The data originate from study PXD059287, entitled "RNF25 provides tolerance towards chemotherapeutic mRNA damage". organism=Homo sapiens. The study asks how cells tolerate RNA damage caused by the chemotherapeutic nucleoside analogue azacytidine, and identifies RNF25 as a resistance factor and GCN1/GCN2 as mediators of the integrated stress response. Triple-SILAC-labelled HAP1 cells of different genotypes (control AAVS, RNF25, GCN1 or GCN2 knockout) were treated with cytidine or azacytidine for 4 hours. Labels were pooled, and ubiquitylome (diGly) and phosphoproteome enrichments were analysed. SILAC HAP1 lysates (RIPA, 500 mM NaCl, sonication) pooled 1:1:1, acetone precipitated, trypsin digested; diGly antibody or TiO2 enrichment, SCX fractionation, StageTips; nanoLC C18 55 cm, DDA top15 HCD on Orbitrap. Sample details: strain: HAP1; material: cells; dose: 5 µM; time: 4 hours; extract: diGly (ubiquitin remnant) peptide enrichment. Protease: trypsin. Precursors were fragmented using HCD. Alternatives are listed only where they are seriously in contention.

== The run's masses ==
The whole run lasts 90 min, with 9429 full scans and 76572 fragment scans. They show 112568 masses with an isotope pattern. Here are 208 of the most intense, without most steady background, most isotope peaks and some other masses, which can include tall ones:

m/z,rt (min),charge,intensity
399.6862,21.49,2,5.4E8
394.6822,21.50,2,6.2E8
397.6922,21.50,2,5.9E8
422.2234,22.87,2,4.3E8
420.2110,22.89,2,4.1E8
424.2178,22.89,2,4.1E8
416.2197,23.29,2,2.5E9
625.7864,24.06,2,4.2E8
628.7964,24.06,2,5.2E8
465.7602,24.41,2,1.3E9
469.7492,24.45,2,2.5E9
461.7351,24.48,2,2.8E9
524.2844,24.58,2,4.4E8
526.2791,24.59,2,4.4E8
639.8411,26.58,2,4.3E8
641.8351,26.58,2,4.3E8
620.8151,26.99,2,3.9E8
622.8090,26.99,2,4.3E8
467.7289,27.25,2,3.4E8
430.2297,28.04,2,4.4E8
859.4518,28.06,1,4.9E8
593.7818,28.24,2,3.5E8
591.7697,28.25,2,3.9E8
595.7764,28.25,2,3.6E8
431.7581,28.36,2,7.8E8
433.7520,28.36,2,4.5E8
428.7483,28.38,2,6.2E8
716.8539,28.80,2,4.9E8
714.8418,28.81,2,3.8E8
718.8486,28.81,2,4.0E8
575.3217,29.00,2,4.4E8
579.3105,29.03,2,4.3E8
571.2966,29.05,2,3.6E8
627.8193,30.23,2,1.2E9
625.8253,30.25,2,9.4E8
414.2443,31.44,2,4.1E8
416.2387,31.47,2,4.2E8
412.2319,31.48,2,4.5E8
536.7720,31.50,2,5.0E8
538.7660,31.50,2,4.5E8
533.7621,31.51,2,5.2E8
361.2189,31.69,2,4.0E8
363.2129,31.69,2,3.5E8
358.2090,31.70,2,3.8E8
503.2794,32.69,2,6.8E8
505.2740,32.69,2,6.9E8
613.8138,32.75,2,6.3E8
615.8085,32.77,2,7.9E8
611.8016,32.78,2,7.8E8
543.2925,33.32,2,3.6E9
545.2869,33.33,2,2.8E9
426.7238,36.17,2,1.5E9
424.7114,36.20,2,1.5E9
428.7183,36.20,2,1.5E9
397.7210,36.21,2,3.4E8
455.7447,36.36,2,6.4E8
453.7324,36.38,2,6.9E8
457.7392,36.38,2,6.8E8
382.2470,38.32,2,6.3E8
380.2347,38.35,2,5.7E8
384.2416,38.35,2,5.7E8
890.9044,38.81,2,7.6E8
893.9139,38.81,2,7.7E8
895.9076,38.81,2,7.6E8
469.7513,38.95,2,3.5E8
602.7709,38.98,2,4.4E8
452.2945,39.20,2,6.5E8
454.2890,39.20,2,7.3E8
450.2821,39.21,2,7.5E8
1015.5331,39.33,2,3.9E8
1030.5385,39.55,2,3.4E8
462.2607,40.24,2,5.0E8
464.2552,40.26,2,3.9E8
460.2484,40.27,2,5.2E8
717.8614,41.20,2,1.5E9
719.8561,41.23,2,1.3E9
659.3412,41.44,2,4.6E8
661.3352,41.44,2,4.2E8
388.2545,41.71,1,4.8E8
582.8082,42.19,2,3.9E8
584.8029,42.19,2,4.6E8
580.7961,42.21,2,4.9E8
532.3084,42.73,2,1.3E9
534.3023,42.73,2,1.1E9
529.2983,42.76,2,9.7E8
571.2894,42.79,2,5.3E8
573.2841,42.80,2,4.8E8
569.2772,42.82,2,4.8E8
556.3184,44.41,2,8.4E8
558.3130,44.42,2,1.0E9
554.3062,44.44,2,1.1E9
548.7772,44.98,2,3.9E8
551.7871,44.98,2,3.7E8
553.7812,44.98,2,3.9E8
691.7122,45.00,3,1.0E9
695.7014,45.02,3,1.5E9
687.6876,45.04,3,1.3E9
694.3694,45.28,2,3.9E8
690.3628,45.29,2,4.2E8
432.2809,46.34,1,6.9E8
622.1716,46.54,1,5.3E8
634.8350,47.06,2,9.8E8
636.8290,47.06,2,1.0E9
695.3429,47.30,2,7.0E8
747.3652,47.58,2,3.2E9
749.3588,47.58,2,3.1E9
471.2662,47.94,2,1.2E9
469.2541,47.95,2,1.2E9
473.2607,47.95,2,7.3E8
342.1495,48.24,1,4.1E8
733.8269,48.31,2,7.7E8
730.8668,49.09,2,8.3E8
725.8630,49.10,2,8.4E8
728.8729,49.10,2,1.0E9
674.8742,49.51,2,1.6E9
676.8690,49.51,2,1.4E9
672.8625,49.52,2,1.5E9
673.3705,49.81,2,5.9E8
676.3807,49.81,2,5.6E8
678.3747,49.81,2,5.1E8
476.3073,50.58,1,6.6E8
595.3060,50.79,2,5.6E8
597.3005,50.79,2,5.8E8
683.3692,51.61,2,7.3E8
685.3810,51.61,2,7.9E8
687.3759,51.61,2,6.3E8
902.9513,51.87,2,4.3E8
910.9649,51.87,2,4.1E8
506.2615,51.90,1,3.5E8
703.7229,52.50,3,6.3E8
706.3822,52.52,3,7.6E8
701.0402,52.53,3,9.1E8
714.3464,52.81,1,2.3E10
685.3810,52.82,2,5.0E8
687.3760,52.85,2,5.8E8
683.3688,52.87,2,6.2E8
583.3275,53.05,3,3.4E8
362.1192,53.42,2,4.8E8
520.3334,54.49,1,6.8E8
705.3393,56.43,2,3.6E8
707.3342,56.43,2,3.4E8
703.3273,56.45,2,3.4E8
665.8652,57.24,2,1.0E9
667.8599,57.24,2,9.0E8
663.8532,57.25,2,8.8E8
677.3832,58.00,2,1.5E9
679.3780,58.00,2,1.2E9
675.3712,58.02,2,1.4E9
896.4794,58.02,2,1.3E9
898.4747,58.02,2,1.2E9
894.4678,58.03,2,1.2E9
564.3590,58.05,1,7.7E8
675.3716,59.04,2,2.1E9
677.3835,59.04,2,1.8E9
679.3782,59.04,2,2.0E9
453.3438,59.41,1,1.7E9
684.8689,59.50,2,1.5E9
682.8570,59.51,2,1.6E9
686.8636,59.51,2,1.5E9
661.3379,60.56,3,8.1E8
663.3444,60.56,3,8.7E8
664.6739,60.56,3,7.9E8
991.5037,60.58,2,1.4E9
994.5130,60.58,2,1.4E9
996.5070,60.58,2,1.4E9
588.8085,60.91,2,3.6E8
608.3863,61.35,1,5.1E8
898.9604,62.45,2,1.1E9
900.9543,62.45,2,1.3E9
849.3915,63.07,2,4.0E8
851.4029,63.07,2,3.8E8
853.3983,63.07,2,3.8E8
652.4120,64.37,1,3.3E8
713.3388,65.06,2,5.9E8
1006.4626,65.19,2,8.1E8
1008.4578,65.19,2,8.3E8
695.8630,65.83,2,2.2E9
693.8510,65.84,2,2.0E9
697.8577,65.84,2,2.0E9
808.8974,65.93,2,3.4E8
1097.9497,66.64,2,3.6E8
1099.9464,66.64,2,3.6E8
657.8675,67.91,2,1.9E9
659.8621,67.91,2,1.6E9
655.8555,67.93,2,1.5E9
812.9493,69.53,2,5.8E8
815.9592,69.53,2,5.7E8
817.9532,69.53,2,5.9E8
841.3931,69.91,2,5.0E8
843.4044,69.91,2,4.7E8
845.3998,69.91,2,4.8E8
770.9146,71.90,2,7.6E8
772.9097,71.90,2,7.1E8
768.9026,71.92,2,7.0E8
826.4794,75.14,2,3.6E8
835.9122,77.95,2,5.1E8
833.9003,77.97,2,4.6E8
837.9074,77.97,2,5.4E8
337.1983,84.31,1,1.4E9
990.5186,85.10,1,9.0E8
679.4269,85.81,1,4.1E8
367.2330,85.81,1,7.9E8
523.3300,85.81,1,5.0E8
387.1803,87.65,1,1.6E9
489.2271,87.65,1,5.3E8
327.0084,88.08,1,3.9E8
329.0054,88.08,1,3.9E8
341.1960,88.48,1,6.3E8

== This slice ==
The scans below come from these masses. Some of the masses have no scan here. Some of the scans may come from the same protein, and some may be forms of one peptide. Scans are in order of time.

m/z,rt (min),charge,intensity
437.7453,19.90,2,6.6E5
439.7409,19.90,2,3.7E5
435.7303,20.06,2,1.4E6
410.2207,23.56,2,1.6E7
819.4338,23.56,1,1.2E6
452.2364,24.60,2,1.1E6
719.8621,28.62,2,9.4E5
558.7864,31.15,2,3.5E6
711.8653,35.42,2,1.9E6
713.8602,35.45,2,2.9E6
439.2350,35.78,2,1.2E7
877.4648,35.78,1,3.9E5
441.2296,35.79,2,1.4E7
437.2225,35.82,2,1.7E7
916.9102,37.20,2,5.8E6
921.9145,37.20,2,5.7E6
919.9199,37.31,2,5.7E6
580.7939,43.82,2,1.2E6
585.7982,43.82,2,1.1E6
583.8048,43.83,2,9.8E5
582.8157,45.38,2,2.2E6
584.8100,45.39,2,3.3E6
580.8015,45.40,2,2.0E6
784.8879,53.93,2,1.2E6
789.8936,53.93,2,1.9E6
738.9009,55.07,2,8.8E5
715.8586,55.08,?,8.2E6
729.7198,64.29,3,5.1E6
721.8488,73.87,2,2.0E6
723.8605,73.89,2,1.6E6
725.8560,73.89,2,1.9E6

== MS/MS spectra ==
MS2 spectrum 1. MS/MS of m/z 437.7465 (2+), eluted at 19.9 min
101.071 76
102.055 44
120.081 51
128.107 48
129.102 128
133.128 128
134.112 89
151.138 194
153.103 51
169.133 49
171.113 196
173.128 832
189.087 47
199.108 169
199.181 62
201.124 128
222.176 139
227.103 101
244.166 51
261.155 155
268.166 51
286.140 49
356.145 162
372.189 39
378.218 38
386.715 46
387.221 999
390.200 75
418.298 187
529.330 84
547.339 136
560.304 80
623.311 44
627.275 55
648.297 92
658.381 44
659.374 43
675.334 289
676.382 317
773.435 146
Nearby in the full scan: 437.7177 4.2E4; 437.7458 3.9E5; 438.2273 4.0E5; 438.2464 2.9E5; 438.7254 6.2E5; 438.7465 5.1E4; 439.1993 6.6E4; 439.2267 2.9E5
Peptide call: TPEEPVAK[Label:2H(4)] (99%)
From: Zinc finger protein 512B (ZNF512B, Q96KM6)
Fragment assignments:
101.071 76 ?
102.055 44 imm. E
120.081 51 ?
128.107 48 ?
129.102 128 ?
133.128 128 y1-H2O
134.112 89 y1-NH3
151.138 194 y1
153.103 51 ?
169.133 49 ?
171.113 196 a2
173.128 832 ?
189.087 47 ?
199.108 169 b2
199.181 62 ?
201.124 128 ?
222.176 139 y2
227.103 101 PE internal
244.166 51 ?
261.155 155 ?
268.166 51 PVA internal
286.140 49 ?
356.145 162 PEE internal
372.189 39 ?
378.218 38 y7-H2O++
386.715 46 ?
387.221 999 y7++
390.200 75 ?
418.298 187 y4
529.330 84 y5-H2O
547.339 136 y5
560.304 80 ?
623.311 44 ?
627.275 55 ?
648.297 92 ?
658.381 44 ?
659.374 43 ?
675.334 289 ?
676.382 317 y6
773.435 146 y7

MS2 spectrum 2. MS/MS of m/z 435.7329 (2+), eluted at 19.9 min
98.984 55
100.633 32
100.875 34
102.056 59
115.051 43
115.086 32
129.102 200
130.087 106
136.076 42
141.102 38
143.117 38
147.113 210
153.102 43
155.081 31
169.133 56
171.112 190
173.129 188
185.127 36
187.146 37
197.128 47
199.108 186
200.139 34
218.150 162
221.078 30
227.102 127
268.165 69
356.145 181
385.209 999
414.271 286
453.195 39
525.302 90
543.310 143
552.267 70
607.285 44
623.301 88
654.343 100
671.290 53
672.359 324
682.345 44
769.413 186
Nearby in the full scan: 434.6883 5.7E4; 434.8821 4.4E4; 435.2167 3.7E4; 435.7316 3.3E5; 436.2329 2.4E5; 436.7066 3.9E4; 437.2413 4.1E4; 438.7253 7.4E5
Against scan 1, this peptide measures about 4.03 Da lighter. Recurring here: scan 1's b2. Shifted by that mass: that scan's y1 to 147.113, y2 to 218.150, y4 to 414.271, y5 to 543.310, y6 to 672.359.
Peptide call: TPEEPVAK (99%)
From: Zinc finger protein 512B (ZNF512B, Q96KM6)
Fragment assignments:
98.984 55 ?
100.633 32 ?
100.875 34 ?
102.056 59 imm. E
115.051 43 ?
115.086 32 ?
129.102 200 y1-H2O
130.087 106 y1-NH3
136.076 42 ?
141.102 38 ?
143.117 38 ?
147.113 210 y1
153.102 43 ?
155.081 31 ?
169.133 56 PV-CO internal
171.112 190 a2
173.129 188 ?
185.127 36 ?
187.146 37 ?
197.128 47 PV internal
199.108 186 b2
200.139 34 y2-H2O
218.150 162 y2
221.078 30 ?
227.102 127 PE internal
268.165 69 PVA internal
356.145 181 PEE internal
385.209 999 y7++
414.271 286 y4
453.195 39 PEEP internal
525.302 90 y5-H2O
543.310 143 y5
552.267 70 PEEPV internal
607.285 44 ?
623.301 88 PEEPVA internal
654.343 100 y6-H2O
671.290 53 ?
672.359 324 y6
682.345 44 ?
769.413 186 y7

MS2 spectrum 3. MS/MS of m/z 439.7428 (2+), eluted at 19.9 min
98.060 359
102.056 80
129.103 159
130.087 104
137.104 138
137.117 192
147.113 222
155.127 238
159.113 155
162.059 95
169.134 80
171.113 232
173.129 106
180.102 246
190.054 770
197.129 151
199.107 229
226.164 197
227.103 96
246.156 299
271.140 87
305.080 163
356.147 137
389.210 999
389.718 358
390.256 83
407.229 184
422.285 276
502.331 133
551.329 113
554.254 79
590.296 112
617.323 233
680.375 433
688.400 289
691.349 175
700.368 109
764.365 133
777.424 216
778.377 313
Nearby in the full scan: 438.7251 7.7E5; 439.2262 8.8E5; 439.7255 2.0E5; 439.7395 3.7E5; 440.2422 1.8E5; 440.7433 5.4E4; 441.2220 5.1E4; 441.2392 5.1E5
Compared with scan 2, this peptide measures about 8.02 Da heavier. Shared peaks include that scan's b2. Shifted by that mass: scan 2's y1 to 155.127, y2 to 226.164, y4 to 422.285, y5 to 551.329, y6 to 680.375.
Peptide call: TPEEPVAK[Label:13C(6)15N(2)] (90%)
From: Zinc finger protein 512B (ZNF512B, Q96KM6)
Fragment assignments:
98.060 359 ?
102.056 80 imm. E
129.103 159 ?
130.087 104 ?
137.104 138 ?
137.117 192 y1-H2O
147.113 222 ?
155.127 238 y1
159.113 155 ?
162.059 95 ?
169.134 80 ?
171.113 232 a2
173.129 106 ?
180.102 246 ?
190.054 770 ?
197.129 151 ?
199.107 229 b2
226.164 197 y2
227.103 96 ?
246.156 299 ?
271.140 87 ?
305.080 163 ?
356.147 137 PEE internal
389.210 999 ?
389.718 358 ?
390.256 83 ?
407.229 184 ?
422.285 276 y4
502.331 133 ?
551.329 113 y5
554.254 79 ?
590.296 112 ?
617.323 233 ?
680.375 433 y6
688.400 289 ?
691.349 175 ?
700.368 109 ?
764.365 133 ?
777.424 216 y7
778.377 313 ?

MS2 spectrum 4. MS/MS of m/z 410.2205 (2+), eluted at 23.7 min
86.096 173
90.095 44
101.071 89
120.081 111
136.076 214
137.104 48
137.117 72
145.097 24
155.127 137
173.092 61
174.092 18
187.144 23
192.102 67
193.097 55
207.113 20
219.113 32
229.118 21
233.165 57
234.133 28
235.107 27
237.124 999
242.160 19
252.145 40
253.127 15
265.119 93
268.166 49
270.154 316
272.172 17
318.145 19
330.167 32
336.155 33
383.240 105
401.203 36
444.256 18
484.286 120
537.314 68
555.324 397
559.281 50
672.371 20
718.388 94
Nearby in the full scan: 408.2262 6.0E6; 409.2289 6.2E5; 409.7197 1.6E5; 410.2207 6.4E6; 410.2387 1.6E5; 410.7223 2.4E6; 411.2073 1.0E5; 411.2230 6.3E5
Peptide call: TYATIDK[Label:13C(6)15N(2)] (99%)
From: Conserved oligomeric Golgi complex subunit 2 (COG2, Q14746)
Fragment assignments:
86.096 173 imm. L/I
90.095 44 ?
101.071 89 ?
120.081 111 ?
136.076 214 imm. Y
137.104 48 ?
137.117 72 y1-H2O
145.097 24 AT-CO internal
155.127 137 y1
173.092 61 AT internal
174.092 18 ?
187.144 23 ?
192.102 67 ?
193.097 55 ?
207.113 20 YA-CO internal
219.113 32 ?
229.118 21 ID internal
233.165 57 ?
234.133 28 y4-NH3++
235.107 27 YA internal
237.124 999 a2
242.160 19 ?
252.145 40 y2-H2O
253.127 15 y2-NH3
265.119 93 b2
268.166 49 ?
270.154 316 y2
272.172 17 ?
318.145 19 b3-H2O
330.167 32 TID internal
336.155 33 b3
383.240 105 y3
401.203 36 ATID internal
444.256 18 ?
484.286 120 y4
537.314 68 y5-H2O
555.324 397 y5
559.281 50 ?
672.371 20 ?
718.388 94 y6

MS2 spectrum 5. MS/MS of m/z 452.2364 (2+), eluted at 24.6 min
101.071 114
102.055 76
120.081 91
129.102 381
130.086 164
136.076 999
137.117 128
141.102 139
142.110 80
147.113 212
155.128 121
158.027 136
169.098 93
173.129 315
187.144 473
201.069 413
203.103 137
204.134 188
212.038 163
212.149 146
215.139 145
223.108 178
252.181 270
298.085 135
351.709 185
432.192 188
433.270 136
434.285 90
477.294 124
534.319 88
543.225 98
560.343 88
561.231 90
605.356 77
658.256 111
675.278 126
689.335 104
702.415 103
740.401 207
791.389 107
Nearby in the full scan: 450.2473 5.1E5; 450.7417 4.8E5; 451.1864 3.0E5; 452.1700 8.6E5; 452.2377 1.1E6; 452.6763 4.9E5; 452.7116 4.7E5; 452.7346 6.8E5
Peptide call: YSQADALK[Label:13C(6)15N(2)] (30%)
From: Histone-lysine N-methyltransferase EZH2 (EZH2, Q15910) (or a close relative), if the peptide is right
Fragment assignments:
101.071 114 imm. Q
102.055 76 ?
120.081 91 ?
129.102 381 ?
130.086 164 ?
136.076 999 imm. Y
137.117 128 y1-H2O
141.102 139 ?
142.110 80 ?
147.113 212 ?
155.128 121 y1
158.027 136 ?
169.098 93 ?
173.129 315 ?
187.144 473 ?
201.069 413 ?
203.103 137 ?
204.134 188 ?
212.038 163 ?
212.149 146 ?
215.139 145 ?
223.108 178 a2
252.181 270 ?
298.085 135 ?
351.709 185 ?
432.192 188 b4-H2O
433.270 136 ?
434.285 90 ?
477.294 124 ?
534.319 88 ?
543.225 98 ?
560.343 88 ?
561.231 90 ?
605.356 77 ?
658.256 111 ?
675.278 126 ?
689.335 104 ?
702.415 103 ?
740.401 207 y7
791.389 107 ?

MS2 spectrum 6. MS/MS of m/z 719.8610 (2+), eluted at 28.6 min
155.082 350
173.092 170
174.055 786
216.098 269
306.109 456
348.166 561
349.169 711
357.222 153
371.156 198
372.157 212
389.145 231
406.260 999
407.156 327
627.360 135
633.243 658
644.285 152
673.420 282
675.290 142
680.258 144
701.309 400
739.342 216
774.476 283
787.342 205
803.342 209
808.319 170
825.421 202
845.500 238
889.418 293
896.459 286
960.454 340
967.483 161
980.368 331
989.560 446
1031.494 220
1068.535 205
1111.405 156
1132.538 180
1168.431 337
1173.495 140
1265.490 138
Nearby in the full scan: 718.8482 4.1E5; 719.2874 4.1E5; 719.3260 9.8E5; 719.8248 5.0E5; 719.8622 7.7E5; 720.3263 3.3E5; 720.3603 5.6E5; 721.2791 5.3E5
Peptide call: TNSM[Oxidation]GSATGPLPGTK[Label:2H(4)] (90%)
From: Zinc finger protein 609 (ZNF609, O15014)
Fragment assignments:
155.082 350 ?
173.092 170 ?
174.055 786 ?
216.098 269 b2
306.109 456 ?
348.166 561 ?
349.169 711 ?
357.222 153 ?
371.156 198 ?
372.157 212 ?
389.145 231 ?
406.260 999 y4
407.156 327 ?
627.360 135 ?
633.243 658 ?
644.285 152 ?
673.420 282 y7
675.290 142 ?
680.258 144 ?
701.309 400 ?
739.342 216 ?
774.476 283 y8
787.342 205 ?
803.342 209 ?
808.319 170 ?
825.421 202 ?
845.500 238 y9
889.418 293 ?
896.459 286 ?
960.454 340 ?
967.483 161 ?
980.368 331 ?
989.560 446 y11
1031.494 220 ?
1068.535 205 ?
1111.405 156 ?
1132.538 180 ?
1168.431 337 ?
1173.495 140 ?
1265.490 138 ?

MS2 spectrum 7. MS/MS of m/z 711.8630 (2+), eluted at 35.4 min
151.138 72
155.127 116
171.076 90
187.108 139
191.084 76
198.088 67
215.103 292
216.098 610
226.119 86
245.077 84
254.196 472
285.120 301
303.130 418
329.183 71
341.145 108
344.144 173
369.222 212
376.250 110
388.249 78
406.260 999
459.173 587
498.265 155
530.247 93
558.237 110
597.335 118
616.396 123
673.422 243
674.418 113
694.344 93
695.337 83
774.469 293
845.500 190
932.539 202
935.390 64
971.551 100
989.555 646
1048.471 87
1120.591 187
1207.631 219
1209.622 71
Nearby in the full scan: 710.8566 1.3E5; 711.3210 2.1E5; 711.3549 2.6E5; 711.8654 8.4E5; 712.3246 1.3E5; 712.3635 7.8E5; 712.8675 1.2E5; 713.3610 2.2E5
Relative to scan 6, this peptide measures about 16.00 Da lighter. Shared peaks include that scan's b2, y4, y7, y8, y9 and y11.
Peptide call: TNSMGSATGPLPGTK[Label:2H(4)] (99%)
From: Zinc finger protein 609 (ZNF609, O15014)
Fragment assignments:
151.138 72 y1
155.127 116 ?
171.076 90 ?
187.108 139 ?
191.084 76 ?
198.088 67 b2-H2O
215.103 292 ?
216.098 610 b2
226.119 86 ?
245.077 84 ?
254.196 472 ?
285.120 301 b3-H2O
303.130 418 b3
329.183 71 ?
341.145 108 ?
344.144 173 ?
369.222 212 ?
376.250 110 ?
388.249 78 y4-H2O
406.260 999 y4
459.173 587 ?
498.265 155 ?
530.247 93 ?
558.237 110 ?
597.335 118 ?
616.396 123 y6
673.422 243 y7
674.418 113 ?
694.344 93 ?
695.337 83 ?
774.469 293 y8
845.500 190 y9
932.539 202 y10
935.390 64 ?
971.551 100 y11-H2O
989.555 646 y11
1048.471 87 ?
1120.591 187 y12
1207.631 219 y13
1209.622 71 ?

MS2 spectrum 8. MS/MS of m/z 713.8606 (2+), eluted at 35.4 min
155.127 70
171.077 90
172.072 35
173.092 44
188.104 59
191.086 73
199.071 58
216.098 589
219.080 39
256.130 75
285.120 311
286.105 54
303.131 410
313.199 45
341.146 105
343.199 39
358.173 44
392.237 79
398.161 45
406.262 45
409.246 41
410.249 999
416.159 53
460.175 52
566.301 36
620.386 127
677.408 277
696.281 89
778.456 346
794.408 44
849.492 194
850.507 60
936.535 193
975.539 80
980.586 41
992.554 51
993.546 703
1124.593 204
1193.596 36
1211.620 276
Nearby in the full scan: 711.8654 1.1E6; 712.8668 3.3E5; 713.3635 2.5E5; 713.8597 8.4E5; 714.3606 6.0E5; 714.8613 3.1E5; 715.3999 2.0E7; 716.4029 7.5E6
Compared with scan 7, this peptide measures about 4.00 Da heavier. The peaks in common include scan 7's b2 and b3. Moved by the same mass: scan 7's y1 to 155.127, y4 to 410.249, y6 to 620.386, y7 to 677.408, y8 to 778.456.
Peptide call: TNSMGSATGPLPGTK[Label:13C(6)15N(2)] (99%)
From: Zinc finger protein 609 (ZNF609, O15014)
Fragment assignments:
155.127 70 y1
171.077 90 ?
172.072 35 ?
173.092 44 AT internal
188.104 59 a2
191.086 73 SM-CO internal
199.071 58 b2-NH3
216.098 589 b2
219.080 39 SM internal
256.130 75 TGP internal
285.120 311 b3-H2O
286.105 54 b3-NH3
303.131 410 b3
313.199 45 y3
341.146 105 ?
343.199 39 ?
358.173 44 ?
392.237 79 y4-H2O
398.161 45 ?
406.262 45 ?
409.246 41 ?
410.249 999 y4
416.159 53 b4-H2O
460.175 52 ?
566.301 36 ?
620.386 127 y6
677.408 277 y7
696.281 89 ?
778.456 346 y8
794.408 44 ?
849.492 194 y9
850.507 60 ?
936.535 193 ?
975.539 80 y11-H2O
980.586 41 ?
992.554 51 ?
993.546 703 y11
1124.593 204 y12
1193.596 36 ?
1211.620 276 y13

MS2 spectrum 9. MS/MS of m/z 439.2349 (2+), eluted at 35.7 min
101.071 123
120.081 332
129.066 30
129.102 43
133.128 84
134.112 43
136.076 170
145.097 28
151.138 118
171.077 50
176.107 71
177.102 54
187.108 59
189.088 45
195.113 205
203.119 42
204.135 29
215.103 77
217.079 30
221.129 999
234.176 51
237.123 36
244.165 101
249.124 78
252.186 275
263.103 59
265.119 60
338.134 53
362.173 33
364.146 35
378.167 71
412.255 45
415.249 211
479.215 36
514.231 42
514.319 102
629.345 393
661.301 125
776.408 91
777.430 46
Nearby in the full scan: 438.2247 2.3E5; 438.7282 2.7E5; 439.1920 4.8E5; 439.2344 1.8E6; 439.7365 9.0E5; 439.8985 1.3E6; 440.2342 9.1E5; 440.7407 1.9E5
Peptide call: TFDVYTK[Label:2H(4)] (99%)
From: Protein SCAI (SCAI, Q8N9R8)
Fragment assignments:
101.071 123 ?
120.081 332 imm. F
129.066 30 ?
129.102 43 ?
133.128 84 y1-H2O
134.112 43 y1-NH3
136.076 170 imm. Y
145.097 28 ?
151.138 118 y1
171.077 50 ?
176.107 71 ?
177.102 54 ?
187.108 59 DV-CO internal
189.088 45 ?
195.113 205 ?
203.119 42 ?
204.135 29 ?
215.103 77 DV internal
217.079 30 ?
221.129 999 a2
234.176 51 y2-H2O
237.123 36 YT-CO internal
244.165 101 ?
249.124 78 b2
252.186 275 y2
263.103 59 FD internal
265.119 60 YT internal
338.134 53 ?
362.173 33 FDV internal
364.146 35 b3
378.167 71 DVY internal
412.255 45 ?
415.249 211 y3
479.215 36 DVYT internal
514.231 42 ?
514.319 102 y4
629.345 393 y5
661.301 125 ?
776.408 91 y6
777.430 46 ?

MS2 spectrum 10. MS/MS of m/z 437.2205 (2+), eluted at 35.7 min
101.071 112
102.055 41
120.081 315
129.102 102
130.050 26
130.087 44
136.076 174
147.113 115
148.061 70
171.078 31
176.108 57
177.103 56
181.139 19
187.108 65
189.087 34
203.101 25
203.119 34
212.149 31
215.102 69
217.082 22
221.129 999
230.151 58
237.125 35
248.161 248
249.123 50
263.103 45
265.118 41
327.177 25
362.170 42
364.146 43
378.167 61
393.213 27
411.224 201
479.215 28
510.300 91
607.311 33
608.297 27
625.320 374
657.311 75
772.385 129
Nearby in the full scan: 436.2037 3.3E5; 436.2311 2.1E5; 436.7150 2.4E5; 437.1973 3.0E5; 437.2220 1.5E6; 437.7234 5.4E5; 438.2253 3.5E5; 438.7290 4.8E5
Compared with scan 9, the neutral mass is about 4.03 Da lighter. Recurring here: that scan's b2 and b3. Moved by the same mass: scan 9's y1 to 147.113, y2 to 248.161, y3 to 411.224, y4 to 510.300, y5 to 625.320.
Peptide call: TFDVYTK (99%)
From: Protein SCAI (SCAI, Q8N9R8)
Fragment assignments:
101.071 112 ?
102.055 41 ?
120.081 315 imm. F
129.102 102 y1-H2O
130.050 26 ?
130.087 44 y1-NH3
136.076 174 imm. Y
147.113 115 y1
148.061 70 ?
171.078 31 ?
176.108 57 ?
177.103 56 ?
181.139 19 ?
187.108 65 DV-CO internal
189.087 34 ?
203.101 25 ?
203.119 34 ?
212.149 31 ?
215.102 69 DV internal
217.082 22 ?
221.129 999 a2
230.151 58 y2-H2O
237.125 35 YT-CO internal
248.161 248 y2
249.123 50 b2
263.103 45 FD internal
265.118 41 YT internal
327.177 25 ?
362.170 42 FDV internal
364.146 43 b3
378.167 61 DVY internal
393.213 27 y3-H2O
411.224 201 y3
479.215 28 DVYT internal
510.300 91 y4
607.311 33 y5-H2O
608.297 27 y5-NH3
625.320 374 y5
657.311 75 ?
772.385 129 y6

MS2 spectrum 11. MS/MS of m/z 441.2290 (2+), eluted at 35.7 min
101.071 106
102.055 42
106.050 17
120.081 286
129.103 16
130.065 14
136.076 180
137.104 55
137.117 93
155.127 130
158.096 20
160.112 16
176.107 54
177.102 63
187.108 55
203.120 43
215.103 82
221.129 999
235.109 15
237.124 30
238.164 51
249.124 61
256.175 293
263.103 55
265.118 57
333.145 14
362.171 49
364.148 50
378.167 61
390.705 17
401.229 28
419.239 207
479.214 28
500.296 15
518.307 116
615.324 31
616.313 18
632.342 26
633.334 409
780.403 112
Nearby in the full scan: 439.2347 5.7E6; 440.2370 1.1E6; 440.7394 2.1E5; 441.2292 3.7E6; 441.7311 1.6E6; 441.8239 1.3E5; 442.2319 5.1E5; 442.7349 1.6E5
Against scan 10, this peptide measures about 8.02 Da heavier. Recurring here: that scan's b2 and b3. Shifted by that mass: scan 10's y1 to 155.127, y2 to 256.175, y3 to 419.239, y4 to 518.307, y5 to 633.334.
Peptide call: TFDVYTK[Label:13C(6)15N(2)] (99%)
From: Protein SCAI (SCAI, Q8N9R8)
Fragment assignments:
101.071 106 ?
102.055 42 ?
106.050 17 ?
120.081 286 imm. F
129.103 16 ?
130.065 14 ?
136.076 180 imm. Y
137.104 55 ?
137.117 93 y1-H2O
155.127 130 y1
158.096 20 ?
160.112 16 ?
176.107 54 ?
177.102 63 ?
187.108 55 DV-CO internal
203.120 43 ?
215.103 82 DV internal
221.129 999 a2
235.109 15 FD-CO internal
237.124 30 YT-CO internal
238.164 51 y2-H2O
249.124 61 b2
256.175 293 y2
263.103 55 FD internal
265.118 57 YT internal
333.145 14 ?
362.171 49 FDV internal
364.148 50 b3
378.167 61 DVY internal
390.705 17 y6++
401.229 28 y3-H2O
419.239 207 y3
479.214 28 DVYT internal
500.296 15 y4-H2O
518.307 116 y4
615.324 31 y5-H2O
616.313 18 y5-NH3
632.342 26 ?
633.334 409 y5
780.403 112 y6

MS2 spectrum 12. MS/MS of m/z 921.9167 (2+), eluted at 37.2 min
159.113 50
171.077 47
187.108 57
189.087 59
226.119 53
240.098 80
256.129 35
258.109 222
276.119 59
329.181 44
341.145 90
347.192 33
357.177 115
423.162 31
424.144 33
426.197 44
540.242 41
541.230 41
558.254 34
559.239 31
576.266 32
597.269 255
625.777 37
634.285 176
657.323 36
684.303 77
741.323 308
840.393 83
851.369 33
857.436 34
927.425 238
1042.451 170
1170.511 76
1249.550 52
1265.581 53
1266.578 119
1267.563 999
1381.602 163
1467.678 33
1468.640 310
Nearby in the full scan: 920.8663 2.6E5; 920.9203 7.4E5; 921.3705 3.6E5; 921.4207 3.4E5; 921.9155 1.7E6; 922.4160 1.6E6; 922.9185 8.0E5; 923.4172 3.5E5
Peptide call: TSSVSNPQDSVGSPC[+125.0477]SR[+10.0083] (90%)
From: Paxillin (PXN, P49023)
Fragment assignments:
159.113 50 SV-CO internal
171.077 47 b2-H2O
187.108 57 SV internal
189.087 59 b2
226.119 53 PQ internal
240.098 80 ?
256.129 35 ?
258.109 222 b3-H2O
276.119 59 b3
329.181 44 ?
341.145 90 PQD internal
347.192 33 ?
357.177 115 b4-H2O
423.162 31 ?
424.144 33 ?
426.197 44 ?
540.242 41 ?
541.230 41 ?
558.254 34 b6-H2O
559.239 31 b6-NH3
576.266 32 b6
597.269 255 y4
625.777 37 y11-NH3++
634.285 176 y11++
657.323 36 ?
684.303 77 y5
741.323 308 y6
840.393 83 y7
851.369 33 ?
857.436 34 ?
927.425 238 y8
1042.451 170 y9
1170.511 76 y10
1249.550 52 y11-H2O
1265.581 53 ?
1266.578 119 ?
1267.563 999 y11
1381.602 163 y12
1467.678 33 ?
1468.640 310 y13

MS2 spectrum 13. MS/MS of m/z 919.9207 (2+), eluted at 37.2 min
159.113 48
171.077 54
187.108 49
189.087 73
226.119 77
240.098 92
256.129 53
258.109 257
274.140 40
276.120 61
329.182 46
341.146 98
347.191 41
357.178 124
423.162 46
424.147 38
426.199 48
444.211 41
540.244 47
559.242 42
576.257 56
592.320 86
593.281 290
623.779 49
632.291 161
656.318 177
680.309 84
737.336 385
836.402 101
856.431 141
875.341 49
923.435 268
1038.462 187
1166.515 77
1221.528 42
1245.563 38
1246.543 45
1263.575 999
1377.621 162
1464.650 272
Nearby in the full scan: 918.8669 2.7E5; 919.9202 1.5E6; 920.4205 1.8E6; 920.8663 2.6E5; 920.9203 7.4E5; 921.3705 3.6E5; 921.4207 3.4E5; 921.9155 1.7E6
Against scan 12, this peptide measures about 3.99 Da lighter. Shared peaks include scan 12's b2, b3 and b6. Shifted by that mass: that scan's y4 to 593.281, y5 to 680.309, y6 to 737.336, y7 to 836.402, y8 to 923.435.
Peptide call: TSSVSNPQDSVGSPC[+125.0477]SR[+6.0201] (90%)
From: Paxillin (PXN, P49023)
Fragment assignments:
159.113 48 SV-CO internal
171.077 54 b2-H2O
187.108 49 SV internal
189.087 73 b2
226.119 77 PQ internal
240.098 92 ?
256.129 53 SSV-H2O internal
258.109 257 b3-H2O
274.140 40 SSV internal
276.120 61 b3
329.182 46 ?
341.146 98 PQD internal
347.191 41 ?
357.178 124 b4-H2O
423.162 46 ?
424.147 38 ?
426.199 48 ?
444.211 41 b5-H2O
540.244 47 ?
559.242 42 b6-NH3
576.257 56 b6
592.320 86 ?
593.281 290 y4
623.779 49 y11-NH3++
632.291 161 y11++
656.318 177 ?
680.309 84 y5
737.336 385 y6
836.402 101 y7
856.431 141 ?
875.341 49 ?
923.435 268 y8
1038.462 187 y9
1166.515 77 y10
1221.528 42 ?
1245.563 38 y11-H2O
1246.543 45 ?
1263.575 999 y11
1377.621 162 y12
1464.650 272 y13

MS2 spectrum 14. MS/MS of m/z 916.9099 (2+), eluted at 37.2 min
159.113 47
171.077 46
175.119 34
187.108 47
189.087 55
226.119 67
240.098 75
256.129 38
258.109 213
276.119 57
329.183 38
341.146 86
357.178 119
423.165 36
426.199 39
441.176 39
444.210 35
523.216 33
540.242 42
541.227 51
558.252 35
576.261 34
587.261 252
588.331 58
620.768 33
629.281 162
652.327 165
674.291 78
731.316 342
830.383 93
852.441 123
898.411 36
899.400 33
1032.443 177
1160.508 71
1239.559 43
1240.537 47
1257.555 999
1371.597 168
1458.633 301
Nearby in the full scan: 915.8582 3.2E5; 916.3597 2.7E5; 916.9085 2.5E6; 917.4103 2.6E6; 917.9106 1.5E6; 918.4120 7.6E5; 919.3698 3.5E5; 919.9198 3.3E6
Relative to scan 13, this peptide measures about 6.02 Da lighter. Shared peaks include that scan's b2, b3 and b6. Moved by the same mass: that scan's y4 to 587.261, y5 to 674.291, y6 to 731.316, y7 to 830.383, y9 to 1032.443.
Peptide call: TSSVSNPQDSVGSPC[+125.0477]SR (90%)
From: Paxillin (PXN, P49023)
Fragment assignments:
159.113 47 SV-CO internal
171.077 46 b2-H2O
175.119 34 y1
187.108 47 SV internal
189.087 55 b2
226.119 67 PQ internal
240.098 75 ?
256.129 38 ?
258.109 213 b3-H2O
276.119 57 b3
329.183 38 ?
341.146 86 PQD internal
357.178 119 b4-H2O
423.165 36 ?
426.199 39 ?
441.176 39 ?
444.210 35 b5-H2O
523.216 33 ?
540.242 42 ?
541.227 51 ?
558.252 35 b6-H2O
576.261 34 b6
587.261 252 y4
588.331 58 ?
620.768 33 y11-NH3++
629.281 162 y11++
652.327 165 ?
674.291 78 y5
731.316 342 y6
830.383 93 y7
852.441 123 ?
898.411 36 ?
899.400 33 y8-H2O
1032.443 177 y9
1160.508 71 y10
1239.559 43 ?
1240.537 47 y11-NH3
1257.555 999 y11
1371.597 168 y12
1458.633 301 y13

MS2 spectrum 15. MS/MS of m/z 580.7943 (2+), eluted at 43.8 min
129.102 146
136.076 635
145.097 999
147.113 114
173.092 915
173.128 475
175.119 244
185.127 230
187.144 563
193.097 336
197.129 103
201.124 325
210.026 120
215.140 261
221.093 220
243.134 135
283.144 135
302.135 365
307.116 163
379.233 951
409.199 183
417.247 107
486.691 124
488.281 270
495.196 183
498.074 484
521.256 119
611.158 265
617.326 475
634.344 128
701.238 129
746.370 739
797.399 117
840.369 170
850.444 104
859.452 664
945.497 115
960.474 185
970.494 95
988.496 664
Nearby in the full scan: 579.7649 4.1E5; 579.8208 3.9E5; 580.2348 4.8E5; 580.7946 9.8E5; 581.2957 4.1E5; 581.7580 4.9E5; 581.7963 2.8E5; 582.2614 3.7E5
Peptide call: TAELEEALER (99%)
From: Liprin-alpha-3 (PPFIA3, O75145)
Fragment assignments:
129.102 146 ?
136.076 635 ?
145.097 999 a2
147.113 114 ?
173.092 915 b2
173.128 475 ?
175.119 244 y1
185.127 230 AL internal
187.144 563 ?
193.097 336 ?
197.129 103 ?
201.124 325 ?
210.026 120 ?
215.140 261 EL-CO internal
221.093 220 ?
243.134 135 EL internal
283.144 135 ?
302.135 365 b3
307.116 163 ?
379.233 951 ?
409.199 183 ?
417.247 107 y3
486.691 124 ?
488.281 270 y4
495.196 183 ?
498.074 484 ?
521.256 119 ?
611.158 265 ?
617.326 475 y5
634.344 128 ?
701.238 129 ?
746.370 739 y6
797.399 117 ?
840.369 170 ?
850.444 104 ?
859.452 664 y7
945.497 115 ?
960.474 185 ?
970.494 95 y8-H2O
988.496 664 y8

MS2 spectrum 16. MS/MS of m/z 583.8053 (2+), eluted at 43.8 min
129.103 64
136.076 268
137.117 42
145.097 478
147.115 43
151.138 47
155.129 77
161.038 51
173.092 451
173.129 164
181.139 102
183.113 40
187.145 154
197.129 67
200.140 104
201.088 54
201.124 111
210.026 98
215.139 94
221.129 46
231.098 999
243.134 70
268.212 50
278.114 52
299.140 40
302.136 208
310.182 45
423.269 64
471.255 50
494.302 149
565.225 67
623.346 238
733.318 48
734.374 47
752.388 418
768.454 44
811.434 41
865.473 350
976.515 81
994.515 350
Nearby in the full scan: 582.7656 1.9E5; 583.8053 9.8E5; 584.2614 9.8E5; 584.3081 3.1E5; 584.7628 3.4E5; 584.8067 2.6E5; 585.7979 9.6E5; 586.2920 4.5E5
Relative to scan 15, the neutral mass is about 6.02 Da heavier. The peaks in common include that scan's b2 and b3. Shifted by that mass: scan 15's y1 to 181.139, y3 to 423.269, y4 to 494.302, y5 to 623.346, y6 to 752.388.
Peptide call: TAELEEALER[Label:13C(6)] (99%)
From: Liprin-alpha-3 (PPFIA3, O75145)
Fragment assignments:
129.103 64 ?
136.076 268 ?
137.117 42 ?
145.097 478 a2
147.115 43 ?
151.138 47 ?
155.129 77 ?
161.038 51 ?
173.092 451 b2
173.129 164 ?
181.139 102 y1
183.113 40 ?
187.145 154 ?
197.129 67 ?
200.140 104 ?
201.088 54 AE internal
201.124 111 ?
210.026 98 ?
215.139 94 EL-CO internal
221.129 46 ?
231.098 999 ?
243.134 70 EL internal
268.212 50 ?
278.114 52 ?
299.140 40 ?
302.136 208 b3
310.182 45 y2
423.269 64 y3
471.255 50 ?
494.302 149 y4
565.225 67 ?
623.346 238 y5
733.318 48 ?
734.374 47 y6-H2O
752.388 418 y6
768.454 44 ?
811.434 41 ?
865.473 350 y7
976.515 81 ?
994.515 350 y8

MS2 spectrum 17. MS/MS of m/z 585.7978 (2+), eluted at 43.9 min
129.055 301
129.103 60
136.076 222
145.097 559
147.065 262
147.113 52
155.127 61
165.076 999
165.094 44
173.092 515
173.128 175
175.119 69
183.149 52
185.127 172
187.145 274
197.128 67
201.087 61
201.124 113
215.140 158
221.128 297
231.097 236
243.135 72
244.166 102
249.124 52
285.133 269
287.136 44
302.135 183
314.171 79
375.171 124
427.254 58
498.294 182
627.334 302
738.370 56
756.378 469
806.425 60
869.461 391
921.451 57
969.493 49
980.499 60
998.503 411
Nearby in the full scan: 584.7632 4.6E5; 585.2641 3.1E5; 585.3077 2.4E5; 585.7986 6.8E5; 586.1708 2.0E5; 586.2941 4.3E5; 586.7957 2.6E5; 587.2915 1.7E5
Compared with scan 15, the neutral mass is about 10.01 Da heavier. Shared peaks include that scan's b2 and b3. Shifted by that mass: that scan's y1 to 185.127, y3 to 427.254, y4 to 498.294, y5 to 627.334, y6 to 756.378.
Peptide call: TAELEEALER[Label:13C(6)15N(4)] (99%)
From: Liprin-alpha-3 (PPFIA3, O75145)
Fragment assignments:
129.055 301 ?
129.103 60 ?
136.076 222 ?
145.097 559 a2
147.065 262 ?
147.113 52 ?
155.127 61 ?
165.076 999 ?
165.094 44 ?
173.092 515 b2
173.128 175 ?
175.119 69 ?
183.149 52 ?
185.127 172 y1
187.145 274 ?
197.128 67 ?
201.087 61 AE internal
201.124 113 ?
215.140 158 EL-CO internal
221.128 297 ?
231.097 236 ?
243.135 72 EL internal
244.166 102 ?
249.124 52 ?
285.133 269 ?
287.136 44 ?
302.135 183 b3
314.171 79 y2
375.171 124 ?
427.254 58 y3
498.294 182 y4
627.334 302 y5
738.370 56 y6-H2O
756.378 469 y6
806.425 60 ?
869.461 391 y7
921.451 57 ?
969.493 49 ?
980.499 60 y8-H2O
998.503 411 y8

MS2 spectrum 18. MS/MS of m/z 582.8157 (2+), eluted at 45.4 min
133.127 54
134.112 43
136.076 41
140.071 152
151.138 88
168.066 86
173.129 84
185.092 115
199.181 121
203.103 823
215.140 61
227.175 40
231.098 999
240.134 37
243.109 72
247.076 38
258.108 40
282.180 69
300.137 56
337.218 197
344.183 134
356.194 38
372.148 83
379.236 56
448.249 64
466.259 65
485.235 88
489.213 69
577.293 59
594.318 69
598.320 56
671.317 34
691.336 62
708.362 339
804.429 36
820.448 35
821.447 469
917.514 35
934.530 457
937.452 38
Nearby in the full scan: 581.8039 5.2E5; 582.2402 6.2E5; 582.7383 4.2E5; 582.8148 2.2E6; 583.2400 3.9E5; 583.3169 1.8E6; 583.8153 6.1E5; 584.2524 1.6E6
Peptide call: TEILNQEWK[Label:2H(4)] (99%)
From: Histone-lysine N-methyltransferase EZH2 (EZH2, Q15910)
Fragment assignments:
133.127 54 y1-H2O
134.112 43 y1-NH3
136.076 41 ?
140.071 152 ?
151.138 88 y1
168.066 86 ?
173.129 84 ?
185.092 115 ?
199.181 121 IL-CO internal
203.103 823 a2
215.140 61 ?
227.175 40 IL internal
231.098 999 b2
240.134 37 ?
243.109 72 NQ internal
247.076 38 ?
258.108 40 QE internal
282.180 69 ?
300.137 56 ?
337.218 197 y2
344.183 134 b3
356.194 38 LNQ internal
372.148 83 ?
379.236 56 ?
448.249 64 y3-H2O
466.259 65 y3
485.235 88 LNQE internal
489.213 69 ?
577.293 59 y4-NH3
594.318 69 y4
598.320 56 ?
671.317 34 ?
691.336 62 y5-NH3
708.362 339 y5
804.429 36 ?
820.448 35 ?
821.447 469 y6
917.514 35 ?
934.530 457 y7
937.452 38 ?

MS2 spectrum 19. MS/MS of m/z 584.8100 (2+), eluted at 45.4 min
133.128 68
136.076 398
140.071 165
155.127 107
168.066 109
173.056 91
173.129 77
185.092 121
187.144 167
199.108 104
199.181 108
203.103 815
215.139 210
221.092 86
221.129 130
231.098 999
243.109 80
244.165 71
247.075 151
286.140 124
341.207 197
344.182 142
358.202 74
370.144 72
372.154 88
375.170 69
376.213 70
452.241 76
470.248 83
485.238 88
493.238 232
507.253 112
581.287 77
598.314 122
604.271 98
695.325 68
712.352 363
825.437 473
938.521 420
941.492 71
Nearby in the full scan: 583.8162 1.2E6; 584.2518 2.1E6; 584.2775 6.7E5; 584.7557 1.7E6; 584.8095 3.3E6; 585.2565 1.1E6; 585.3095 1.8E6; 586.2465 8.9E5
Relative to scan 18, the neutral mass is about 3.99 Da heavier. The peaks in common include scan 18's b2 and b3. Moved by the same mass: scan 18's y1 to 155.127, y2 to 341.207, y3 to 470.248, y4 to 598.314, y5 to 712.352.
Peptide call: TEILNQEWK[Label:13C(6)15N(2)] (99%)
From: Histone-lysine N-methyltransferase EZH2 (EZH2, Q15910)
Fragment assignments:
133.128 68 ?
136.076 398 ?
140.071 165 ?
155.127 107 y1
168.066 109 ?
173.056 91 ?
173.129 77 ?
185.092 121 ?
187.144 167 ?
199.108 104 ?
199.181 108 ?
203.103 815 a2
215.139 210 ?
221.092 86 ?
221.129 130 ?
231.098 999 b2
243.109 80 NQ internal
244.165 71 ?
247.075 151 ?
286.140 124 ?
341.207 197 y2
344.182 142 b3
358.202 74 ?
370.144 72 ?
372.154 88 NQE internal
375.170 69 ?
376.213 70 ?
452.241 76 y3-H2O
470.248 83 y3
485.238 88 LNQE internal
493.238 232 ?
507.253 112 ?
581.287 77 y4-NH3
598.314 122 y4
604.271 98 ?
695.325 68 y5-NH3
712.352 363 y5
825.437 473 y6
938.521 420 y7
941.492 71 ?

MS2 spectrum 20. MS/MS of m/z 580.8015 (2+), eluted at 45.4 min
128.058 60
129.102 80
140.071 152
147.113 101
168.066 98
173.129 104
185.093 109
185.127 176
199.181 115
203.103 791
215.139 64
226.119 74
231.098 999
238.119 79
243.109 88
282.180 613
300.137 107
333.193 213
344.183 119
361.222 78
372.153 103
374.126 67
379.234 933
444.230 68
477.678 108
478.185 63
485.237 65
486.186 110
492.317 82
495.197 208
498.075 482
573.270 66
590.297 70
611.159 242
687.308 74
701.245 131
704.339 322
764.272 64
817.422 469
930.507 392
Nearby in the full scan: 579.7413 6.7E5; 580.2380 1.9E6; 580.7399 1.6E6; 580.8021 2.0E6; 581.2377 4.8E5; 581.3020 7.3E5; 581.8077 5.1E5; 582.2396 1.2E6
Against scan 18, the neutral mass is about 4.03 Da lighter. The peaks in common include scan 18's b2 and b3. Moved by the same mass: that scan's y1 to 147.113, y2 to 333.193, y4 to 590.297, y5 to 704.339, y6 to 817.422.
Peptide call: TEILNQEWK (99%)
From: Histone-lysine N-methyltransferase EZH2 (EZH2, Q15910)
Fragment assignments:
128.058 60 ?
129.102 80 y1-H2O
140.071 152 ?
147.113 101 y1
168.066 98 ?
173.129 104 ?
185.093 109 ?
185.127 176 ?
199.181 115 ?
203.103 791 a2
215.139 64 ?
226.119 74 ?
231.098 999 b2
238.119 79 ?
243.109 88 NQ internal
282.180 613 ?
300.137 107 ?
333.193 213 y2
344.183 119 b3
361.222 78 ?
372.153 103 NQE internal
374.126 67 ?
379.234 933 ?
444.230 68 y3-H2O
477.678 108 ?
478.185 63 ?
485.237 65 LNQE internal
486.186 110 ?
492.317 82 ?
495.197 208 ?
498.075 482 ?
573.270 66 y4-NH3
590.297 70 y4
611.159 242 ?
687.308 74 y5-NH3
701.245 131 ?
704.339 322 y5
764.272 64 ?
817.422 469 y6
930.507 392 y7

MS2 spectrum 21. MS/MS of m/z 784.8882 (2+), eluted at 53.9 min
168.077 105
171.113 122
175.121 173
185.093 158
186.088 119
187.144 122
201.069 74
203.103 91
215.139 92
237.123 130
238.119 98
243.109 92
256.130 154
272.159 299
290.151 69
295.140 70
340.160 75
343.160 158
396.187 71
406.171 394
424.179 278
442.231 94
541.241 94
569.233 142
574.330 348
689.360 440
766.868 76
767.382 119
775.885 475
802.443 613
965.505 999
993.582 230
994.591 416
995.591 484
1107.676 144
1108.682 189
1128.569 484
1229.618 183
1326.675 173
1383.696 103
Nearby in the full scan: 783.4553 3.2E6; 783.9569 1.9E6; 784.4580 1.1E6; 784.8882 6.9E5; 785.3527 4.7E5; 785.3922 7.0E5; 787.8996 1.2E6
Peptide call: QGGPTYYIDTNALR (99%)
From: Actin-like protein 6A (ACTL6A, O96019)
Fragment assignments:
168.077 105 b2-H2O
171.113 122 ?
175.121 173 y1
185.093 158 ?
186.088 119 b2
187.144 122 ?
201.069 74 ?
203.103 91 ?
215.139 92 ?
237.123 130 ?
238.119 98 GPT-H2O internal
243.109 92 b3
256.130 154 GPT internal
272.159 299 ?
290.151 69 ?
295.140 70 ?
340.160 75 b4
343.160 158 ?
396.187 71 ?
406.171 394 ?
424.179 278 b5-NH3
442.231 94 ?
541.241 94 ?
569.233 142 ?
574.330 348 y5
689.360 440 y6
766.868 76 ?
767.382 119 ?
775.885 475 p-H2O++
802.443 613 y7
965.505 999 y8
993.582 230 ?
994.591 416 ?
995.591 484 ?
1107.676 144 ?
1108.682 189 ?
1128.569 484 y9
1229.618 183 y10
1326.675 173 y11
1383.696 103 y12

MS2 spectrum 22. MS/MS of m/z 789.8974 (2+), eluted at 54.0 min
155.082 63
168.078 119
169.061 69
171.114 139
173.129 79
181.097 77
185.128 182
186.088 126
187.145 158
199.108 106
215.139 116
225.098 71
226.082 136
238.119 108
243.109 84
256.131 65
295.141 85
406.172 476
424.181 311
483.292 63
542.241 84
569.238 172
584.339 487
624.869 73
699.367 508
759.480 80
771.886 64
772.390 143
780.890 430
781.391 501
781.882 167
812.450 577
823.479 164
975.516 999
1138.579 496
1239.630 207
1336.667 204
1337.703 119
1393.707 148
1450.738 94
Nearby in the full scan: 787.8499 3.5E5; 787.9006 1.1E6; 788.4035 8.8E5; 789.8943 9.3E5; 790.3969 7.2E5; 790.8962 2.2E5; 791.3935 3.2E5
Compared with scan 21, this peptide measures about 10.02 Da heavier. The peaks in common include scan 21's b2 and b3. Shifted by that mass: scan 21's y5 to 584.339, y6 to 699.367, y7 to 812.450, y8 to 975.516, y9 to 1138.579.
Peptide call: QGGPTYYIDTNALR[Label:13C(6)15N(4)] (99%)
From: Actin-like protein 6A (ACTL6A, O96019)
Fragment assignments:
155.082 63 GP internal
168.078 119 b2-H2O
169.061 69 b2-NH3
171.114 139 PT-CO internal
173.129 79 ?
181.097 77 PT-H2O internal
185.128 182 y1
186.088 126 b2
187.145 158 ?
199.108 106 PT internal
215.139 116 ?
225.098 71 b3-H2O
226.082 136 b3-NH3
238.119 108 GPT-H2O internal
243.109 84 b3
256.131 65 GPT internal
295.141 85 ?
406.172 476 ?
424.181 311 b5-NH3
483.292 63 y4
542.241 84 ?
569.238 172 ?
584.339 487 y5
624.869 73 ?
699.367 508 y6
759.480 80 ?
771.886 64 ?
772.390 143 ?
780.890 430 p-H2O++
781.391 501 p-H2O++ isotope
781.882 167 ?
812.450 577 y7
823.479 164 ?
975.516 999 y8
1138.579 496 y9
1239.630 207 y10
1336.667 204 y11
1337.703 119 ?
1393.707 148 y12
1450.738 94 y13

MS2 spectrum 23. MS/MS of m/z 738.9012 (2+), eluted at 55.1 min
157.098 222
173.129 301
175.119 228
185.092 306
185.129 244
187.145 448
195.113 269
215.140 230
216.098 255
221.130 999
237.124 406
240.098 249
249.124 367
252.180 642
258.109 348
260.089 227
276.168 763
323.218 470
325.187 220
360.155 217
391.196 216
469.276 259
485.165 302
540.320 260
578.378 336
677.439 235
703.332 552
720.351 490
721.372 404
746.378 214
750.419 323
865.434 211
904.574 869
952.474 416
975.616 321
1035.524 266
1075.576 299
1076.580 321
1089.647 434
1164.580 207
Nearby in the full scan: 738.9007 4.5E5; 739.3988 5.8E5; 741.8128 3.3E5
Peptide call: SGDGANAGGLVAAIAPK[Label:13C(6)15N(2)] (99%)
From: Zinc finger protein 609 (ZNF609, O15014)
Fragment assignments:
157.098 222 ?
173.129 301 ?
175.119 228 ?
185.092 306 ?
185.129 244 ?
187.145 448 ?
195.113 269 ?
215.140 230 ?
216.098 255 ?
221.130 999 ?
237.124 406 ?
240.098 249 ?
249.124 367 ?
252.180 642 y2
258.109 348 ?
260.089 227 b3
276.168 763 ?
323.218 470 y3
325.187 220 ?
360.155 217 ?
391.196 216 ?
469.276 259 ?
485.165 302 b6-NH3
540.320 260 ?
578.378 336 y6
677.439 235 y7
703.332 552 ?
720.351 490 ?
721.372 404 ?
746.378 214 ?
750.419 323 ?
865.434 211 ?
904.574 869 y10
952.474 416 ?
975.616 321 y11
1035.524 266 ?
1075.576 299 ?
1076.580 321 ?
1089.647 434 y12
1164.580 207 ?

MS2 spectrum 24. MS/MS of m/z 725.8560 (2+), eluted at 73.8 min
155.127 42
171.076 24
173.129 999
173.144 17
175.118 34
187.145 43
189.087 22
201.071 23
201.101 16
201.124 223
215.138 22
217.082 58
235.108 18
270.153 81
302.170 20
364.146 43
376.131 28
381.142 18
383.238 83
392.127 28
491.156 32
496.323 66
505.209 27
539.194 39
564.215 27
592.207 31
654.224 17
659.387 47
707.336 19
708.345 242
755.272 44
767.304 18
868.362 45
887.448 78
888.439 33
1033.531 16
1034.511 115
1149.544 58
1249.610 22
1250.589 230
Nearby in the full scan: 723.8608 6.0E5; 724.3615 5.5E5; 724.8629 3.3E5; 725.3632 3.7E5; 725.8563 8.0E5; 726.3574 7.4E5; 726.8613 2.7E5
Peptide call: TVTDFC[+125.0477]YLLDK[+8.0142] (90%)
From: Protein SCAI (SCAI, Q8N9R8)
Fragment assignments:
155.127 42 y1
171.076 24 ?
173.129 999 a2
173.144 17 ?
175.118 34 ?
187.145 43 ?
189.087 22 TD-CO internal
201.071 23 ?
201.101 16 ?
201.124 223 b2
215.138 22 ?
217.082 58 TD internal
235.108 18 ?
270.153 81 y2
302.170 20 b3
364.146 43 ?
376.131 28 FC[+125.0477] internal
381.142 18 ?
383.238 83 y3
392.127 28 C[+125.0477]Y internal
491.156 32 DFC[+125.0477] internal
496.323 66 y4
505.209 27 C[+125.0477]YL internal
539.194 39 FC[+125.0477]Y internal
564.215 27 ?
592.207 31 TDFC[+125.0477] internal
654.224 17 DFC[+125.0477]Y internal
659.387 47 y5
707.336 19 ?
708.345 242 ?
755.272 44 ?
767.304 18 ?
868.362 45 ?
887.448 78 y6
888.439 33 ?
1033.531 16 ?
1034.511 115 y7
1149.544 58 y8
1249.610 22 ?
1250.589 230 y9

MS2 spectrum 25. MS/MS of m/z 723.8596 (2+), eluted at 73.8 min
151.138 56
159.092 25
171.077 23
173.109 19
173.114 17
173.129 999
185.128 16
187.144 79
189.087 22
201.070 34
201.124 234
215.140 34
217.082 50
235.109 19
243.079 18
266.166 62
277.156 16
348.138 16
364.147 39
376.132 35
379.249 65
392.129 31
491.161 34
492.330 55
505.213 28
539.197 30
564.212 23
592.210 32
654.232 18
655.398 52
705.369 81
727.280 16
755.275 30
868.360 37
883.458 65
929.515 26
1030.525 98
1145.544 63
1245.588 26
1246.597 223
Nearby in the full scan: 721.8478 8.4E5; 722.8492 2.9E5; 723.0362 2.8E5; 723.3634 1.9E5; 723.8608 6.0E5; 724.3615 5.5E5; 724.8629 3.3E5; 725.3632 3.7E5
Against scan 24, the neutral mass is about 3.99 Da lighter. The peaks in common include that scan's b2. Shifted by that mass: that scan's y1 to 151.138, y2 to 266.166, y3 to 379.249, y4 to 492.330, y5 to 655.398.
Peptide call: TVTDFC[+125.0477]YLLDK[+4.0251] (90%)
From: Protein SCAI (SCAI, Q8N9R8)
Fragment assignments:
151.138 56 y1
159.092 25 ?
171.077 23 ?
173.109 19 ?
173.114 17 ?
173.129 999 a2
185.128 16 ?
187.144 79 ?
189.087 22 TD-CO internal
201.070 34 ?
201.124 234 b2
215.140 34 ?
217.082 50 TD internal
235.109 19 ?
243.079 18 ?
266.166 62 y2
277.156 16 YL internal
348.138 16 FC[+125.0477]-CO internal
364.147 39 ?
376.132 35 FC[+125.0477] internal
379.249 65 y3
392.129 31 C[+125.0477]Y internal
491.161 34 DFC[+125.0477] internal
492.330 55 y4
505.213 28 C[+125.0477]YL internal
539.197 30 FC[+125.0477]Y internal
564.212 23 ?
592.210 32 TDFC[+125.0477] internal
654.232 18 ?
655.398 52 y5
705.369 81 ?
727.280 16 ?
755.275 30 ?
868.360 37 ?
883.458 65 y6
929.515 26 ?
1030.525 98 y7
1145.544 63 y8
1245.588 26 ?
1246.597 223 y9

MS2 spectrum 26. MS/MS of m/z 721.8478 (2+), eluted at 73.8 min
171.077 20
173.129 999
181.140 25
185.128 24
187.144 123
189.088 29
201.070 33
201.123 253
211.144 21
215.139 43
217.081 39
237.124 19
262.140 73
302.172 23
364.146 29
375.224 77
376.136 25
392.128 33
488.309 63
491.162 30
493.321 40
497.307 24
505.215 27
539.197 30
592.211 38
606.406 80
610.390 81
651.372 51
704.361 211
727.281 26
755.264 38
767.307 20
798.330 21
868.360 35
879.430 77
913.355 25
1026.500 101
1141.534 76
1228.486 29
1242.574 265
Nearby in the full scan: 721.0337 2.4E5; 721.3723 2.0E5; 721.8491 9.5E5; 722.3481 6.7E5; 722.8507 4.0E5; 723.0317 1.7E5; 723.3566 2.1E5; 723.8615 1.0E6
Compared with scan 25, this peptide measures about 4.02 Da lighter. Shared peaks include scan 25's b2. Shifted by that mass: that scan's y2 to 262.140, y3 to 375.224, y4 to 488.309, y5 to 651.372, y6 to 879.430.
Peptide call: TVTDFC[+125.0477]YLLDK (90%)
From: Protein SCAI (SCAI, Q8N9R8)
Fragment assignments:
171.077 20 ?
173.129 999 a2
181.140 25 ?
185.128 24 ?
187.144 123 ?
189.088 29 TD-CO internal
201.070 33 ?
201.123 253 b2
211.144 21 ?
215.139 43 ?
217.081 39 TD internal
237.124 19 ?
262.140 73 y2
302.172 23 b3
364.146 29 ?
375.224 77 y3
376.136 25 FC[+125.0477] internal
392.128 33 C[+125.0477]Y internal
488.309 63 y4
491.162 30 DFC[+125.0477] internal
493.321 40 ?
497.307 24 ?
505.215 27 C[+125.0477]YL internal
539.197 30 FC[+125.0477]Y internal
592.211 38 TDFC[+125.0477] internal
606.406 80 ?
610.390 81 ?
651.372 51 y5
704.361 211 ?
727.281 26 ?
755.264 38 ?
767.307 20 ?
798.330 21 ?
868.360 35 ?
879.430 77 y6
913.355 25 ?
1026.500 101 y7
1141.534 76 y8
1228.486 29 ?
1242.574 265 y9

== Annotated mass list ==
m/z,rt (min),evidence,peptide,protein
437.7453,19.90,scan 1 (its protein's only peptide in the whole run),TPEEPVAK[Label:2H(4)],ZNF512B (rests on one peptide)
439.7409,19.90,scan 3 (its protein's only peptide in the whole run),TPEEPVAK[Label:13C(6)15N(2)],ZNF512B (rests on one peptide)
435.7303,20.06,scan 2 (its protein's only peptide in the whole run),TPEEPVAK,ZNF512B (rests on one peptide)
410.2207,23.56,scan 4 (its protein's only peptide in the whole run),TYATIDK[Label:13C(6)15N(2)],COG2 (rests on one peptide)
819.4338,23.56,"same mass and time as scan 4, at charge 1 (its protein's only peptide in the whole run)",TYATIDK[Label:13C(6)15N(2)],COG2 (rests on one peptide)
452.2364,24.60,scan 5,YSQADALK[Label:13C(6)15N(2)] (only a guess),"EZH2 (or a close relative), if the peptide is right"
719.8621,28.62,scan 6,TNSM[Oxidation]GSATGPLPGTK[Label:2H(4)],ZNF609
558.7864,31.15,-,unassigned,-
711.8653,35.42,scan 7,TNSMGSATGPLPGTK[Label:2H(4)],ZNF609
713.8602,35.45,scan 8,TNSMGSATGPLPGTK[Label:13C(6)15N(2)],ZNF609
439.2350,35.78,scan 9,TFDVYTK[Label:2H(4)],SCAI
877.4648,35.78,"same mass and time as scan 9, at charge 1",TFDVYTK[Label:2H(4)],SCAI
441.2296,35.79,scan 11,TFDVYTK[Label:13C(6)15N(2)],SCAI
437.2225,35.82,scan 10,TFDVYTK,SCAI
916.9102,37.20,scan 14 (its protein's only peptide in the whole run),TSSVSNPQDSVGSPC[+125.0477]SR,PXN (rests on one peptide)
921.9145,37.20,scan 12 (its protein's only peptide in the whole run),TSSVSNPQDSVGSPC[+125.0477]SR[+10.0083],PXN (rests on one peptide)
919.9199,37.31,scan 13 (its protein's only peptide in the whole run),TSSVSNPQDSVGSPC[+125.0477]SR[+6.0201],PXN (rests on one peptide)
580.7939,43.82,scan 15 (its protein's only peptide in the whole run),TAELEEALER,PPFIA3 (rests on one peptide)
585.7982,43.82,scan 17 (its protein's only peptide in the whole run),TAELEEALER[Label:13C(6)15N(4)],PPFIA3 (rests on one peptide)
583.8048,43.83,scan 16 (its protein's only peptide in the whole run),TAELEEALER[Label:13C(6)],PPFIA3 (rests on one peptide)
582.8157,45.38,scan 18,TEILNQEWK[Label:2H(4)],EZH2
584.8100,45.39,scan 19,TEILNQEWK[Label:13C(6)15N(2)],EZH2
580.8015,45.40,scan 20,TEILNQEWK,EZH2
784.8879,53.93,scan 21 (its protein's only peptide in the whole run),QGGPTYYIDTNALR,ACTL6A (rests on one peptide)
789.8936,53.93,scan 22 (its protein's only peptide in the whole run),QGGPTYYIDTNALR[Label:13C(6)15N(4)],ACTL6A (rests on one peptide)
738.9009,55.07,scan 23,SGDGANAGGLVAAIAPK[Label:13C(6)15N(2)],ZNF609
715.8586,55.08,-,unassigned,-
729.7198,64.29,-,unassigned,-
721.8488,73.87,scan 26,TVTDFC[+125.0477]YLLDK,SCAI
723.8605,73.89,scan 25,TVTDFC[+125.0477]YLLDK[+4.0251],SCAI
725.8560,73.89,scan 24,TVTDFC[+125.0477]YLLDK[+8.0142],SCAI

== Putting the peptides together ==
- Scans 6, 7, 8 and 23: 2 peptides of Zinc finger protein 609 (ZNF609, O15014). These scans cover residues 125-141 and 465-479 of its 1411 residues.
- Scans 9, 10, 11, 24, 25 and 26: 2 peptides of Protein SCAI (SCAI, Q8N9R8). These scans cover residues 58-68 and 94-100 of its 606 residues.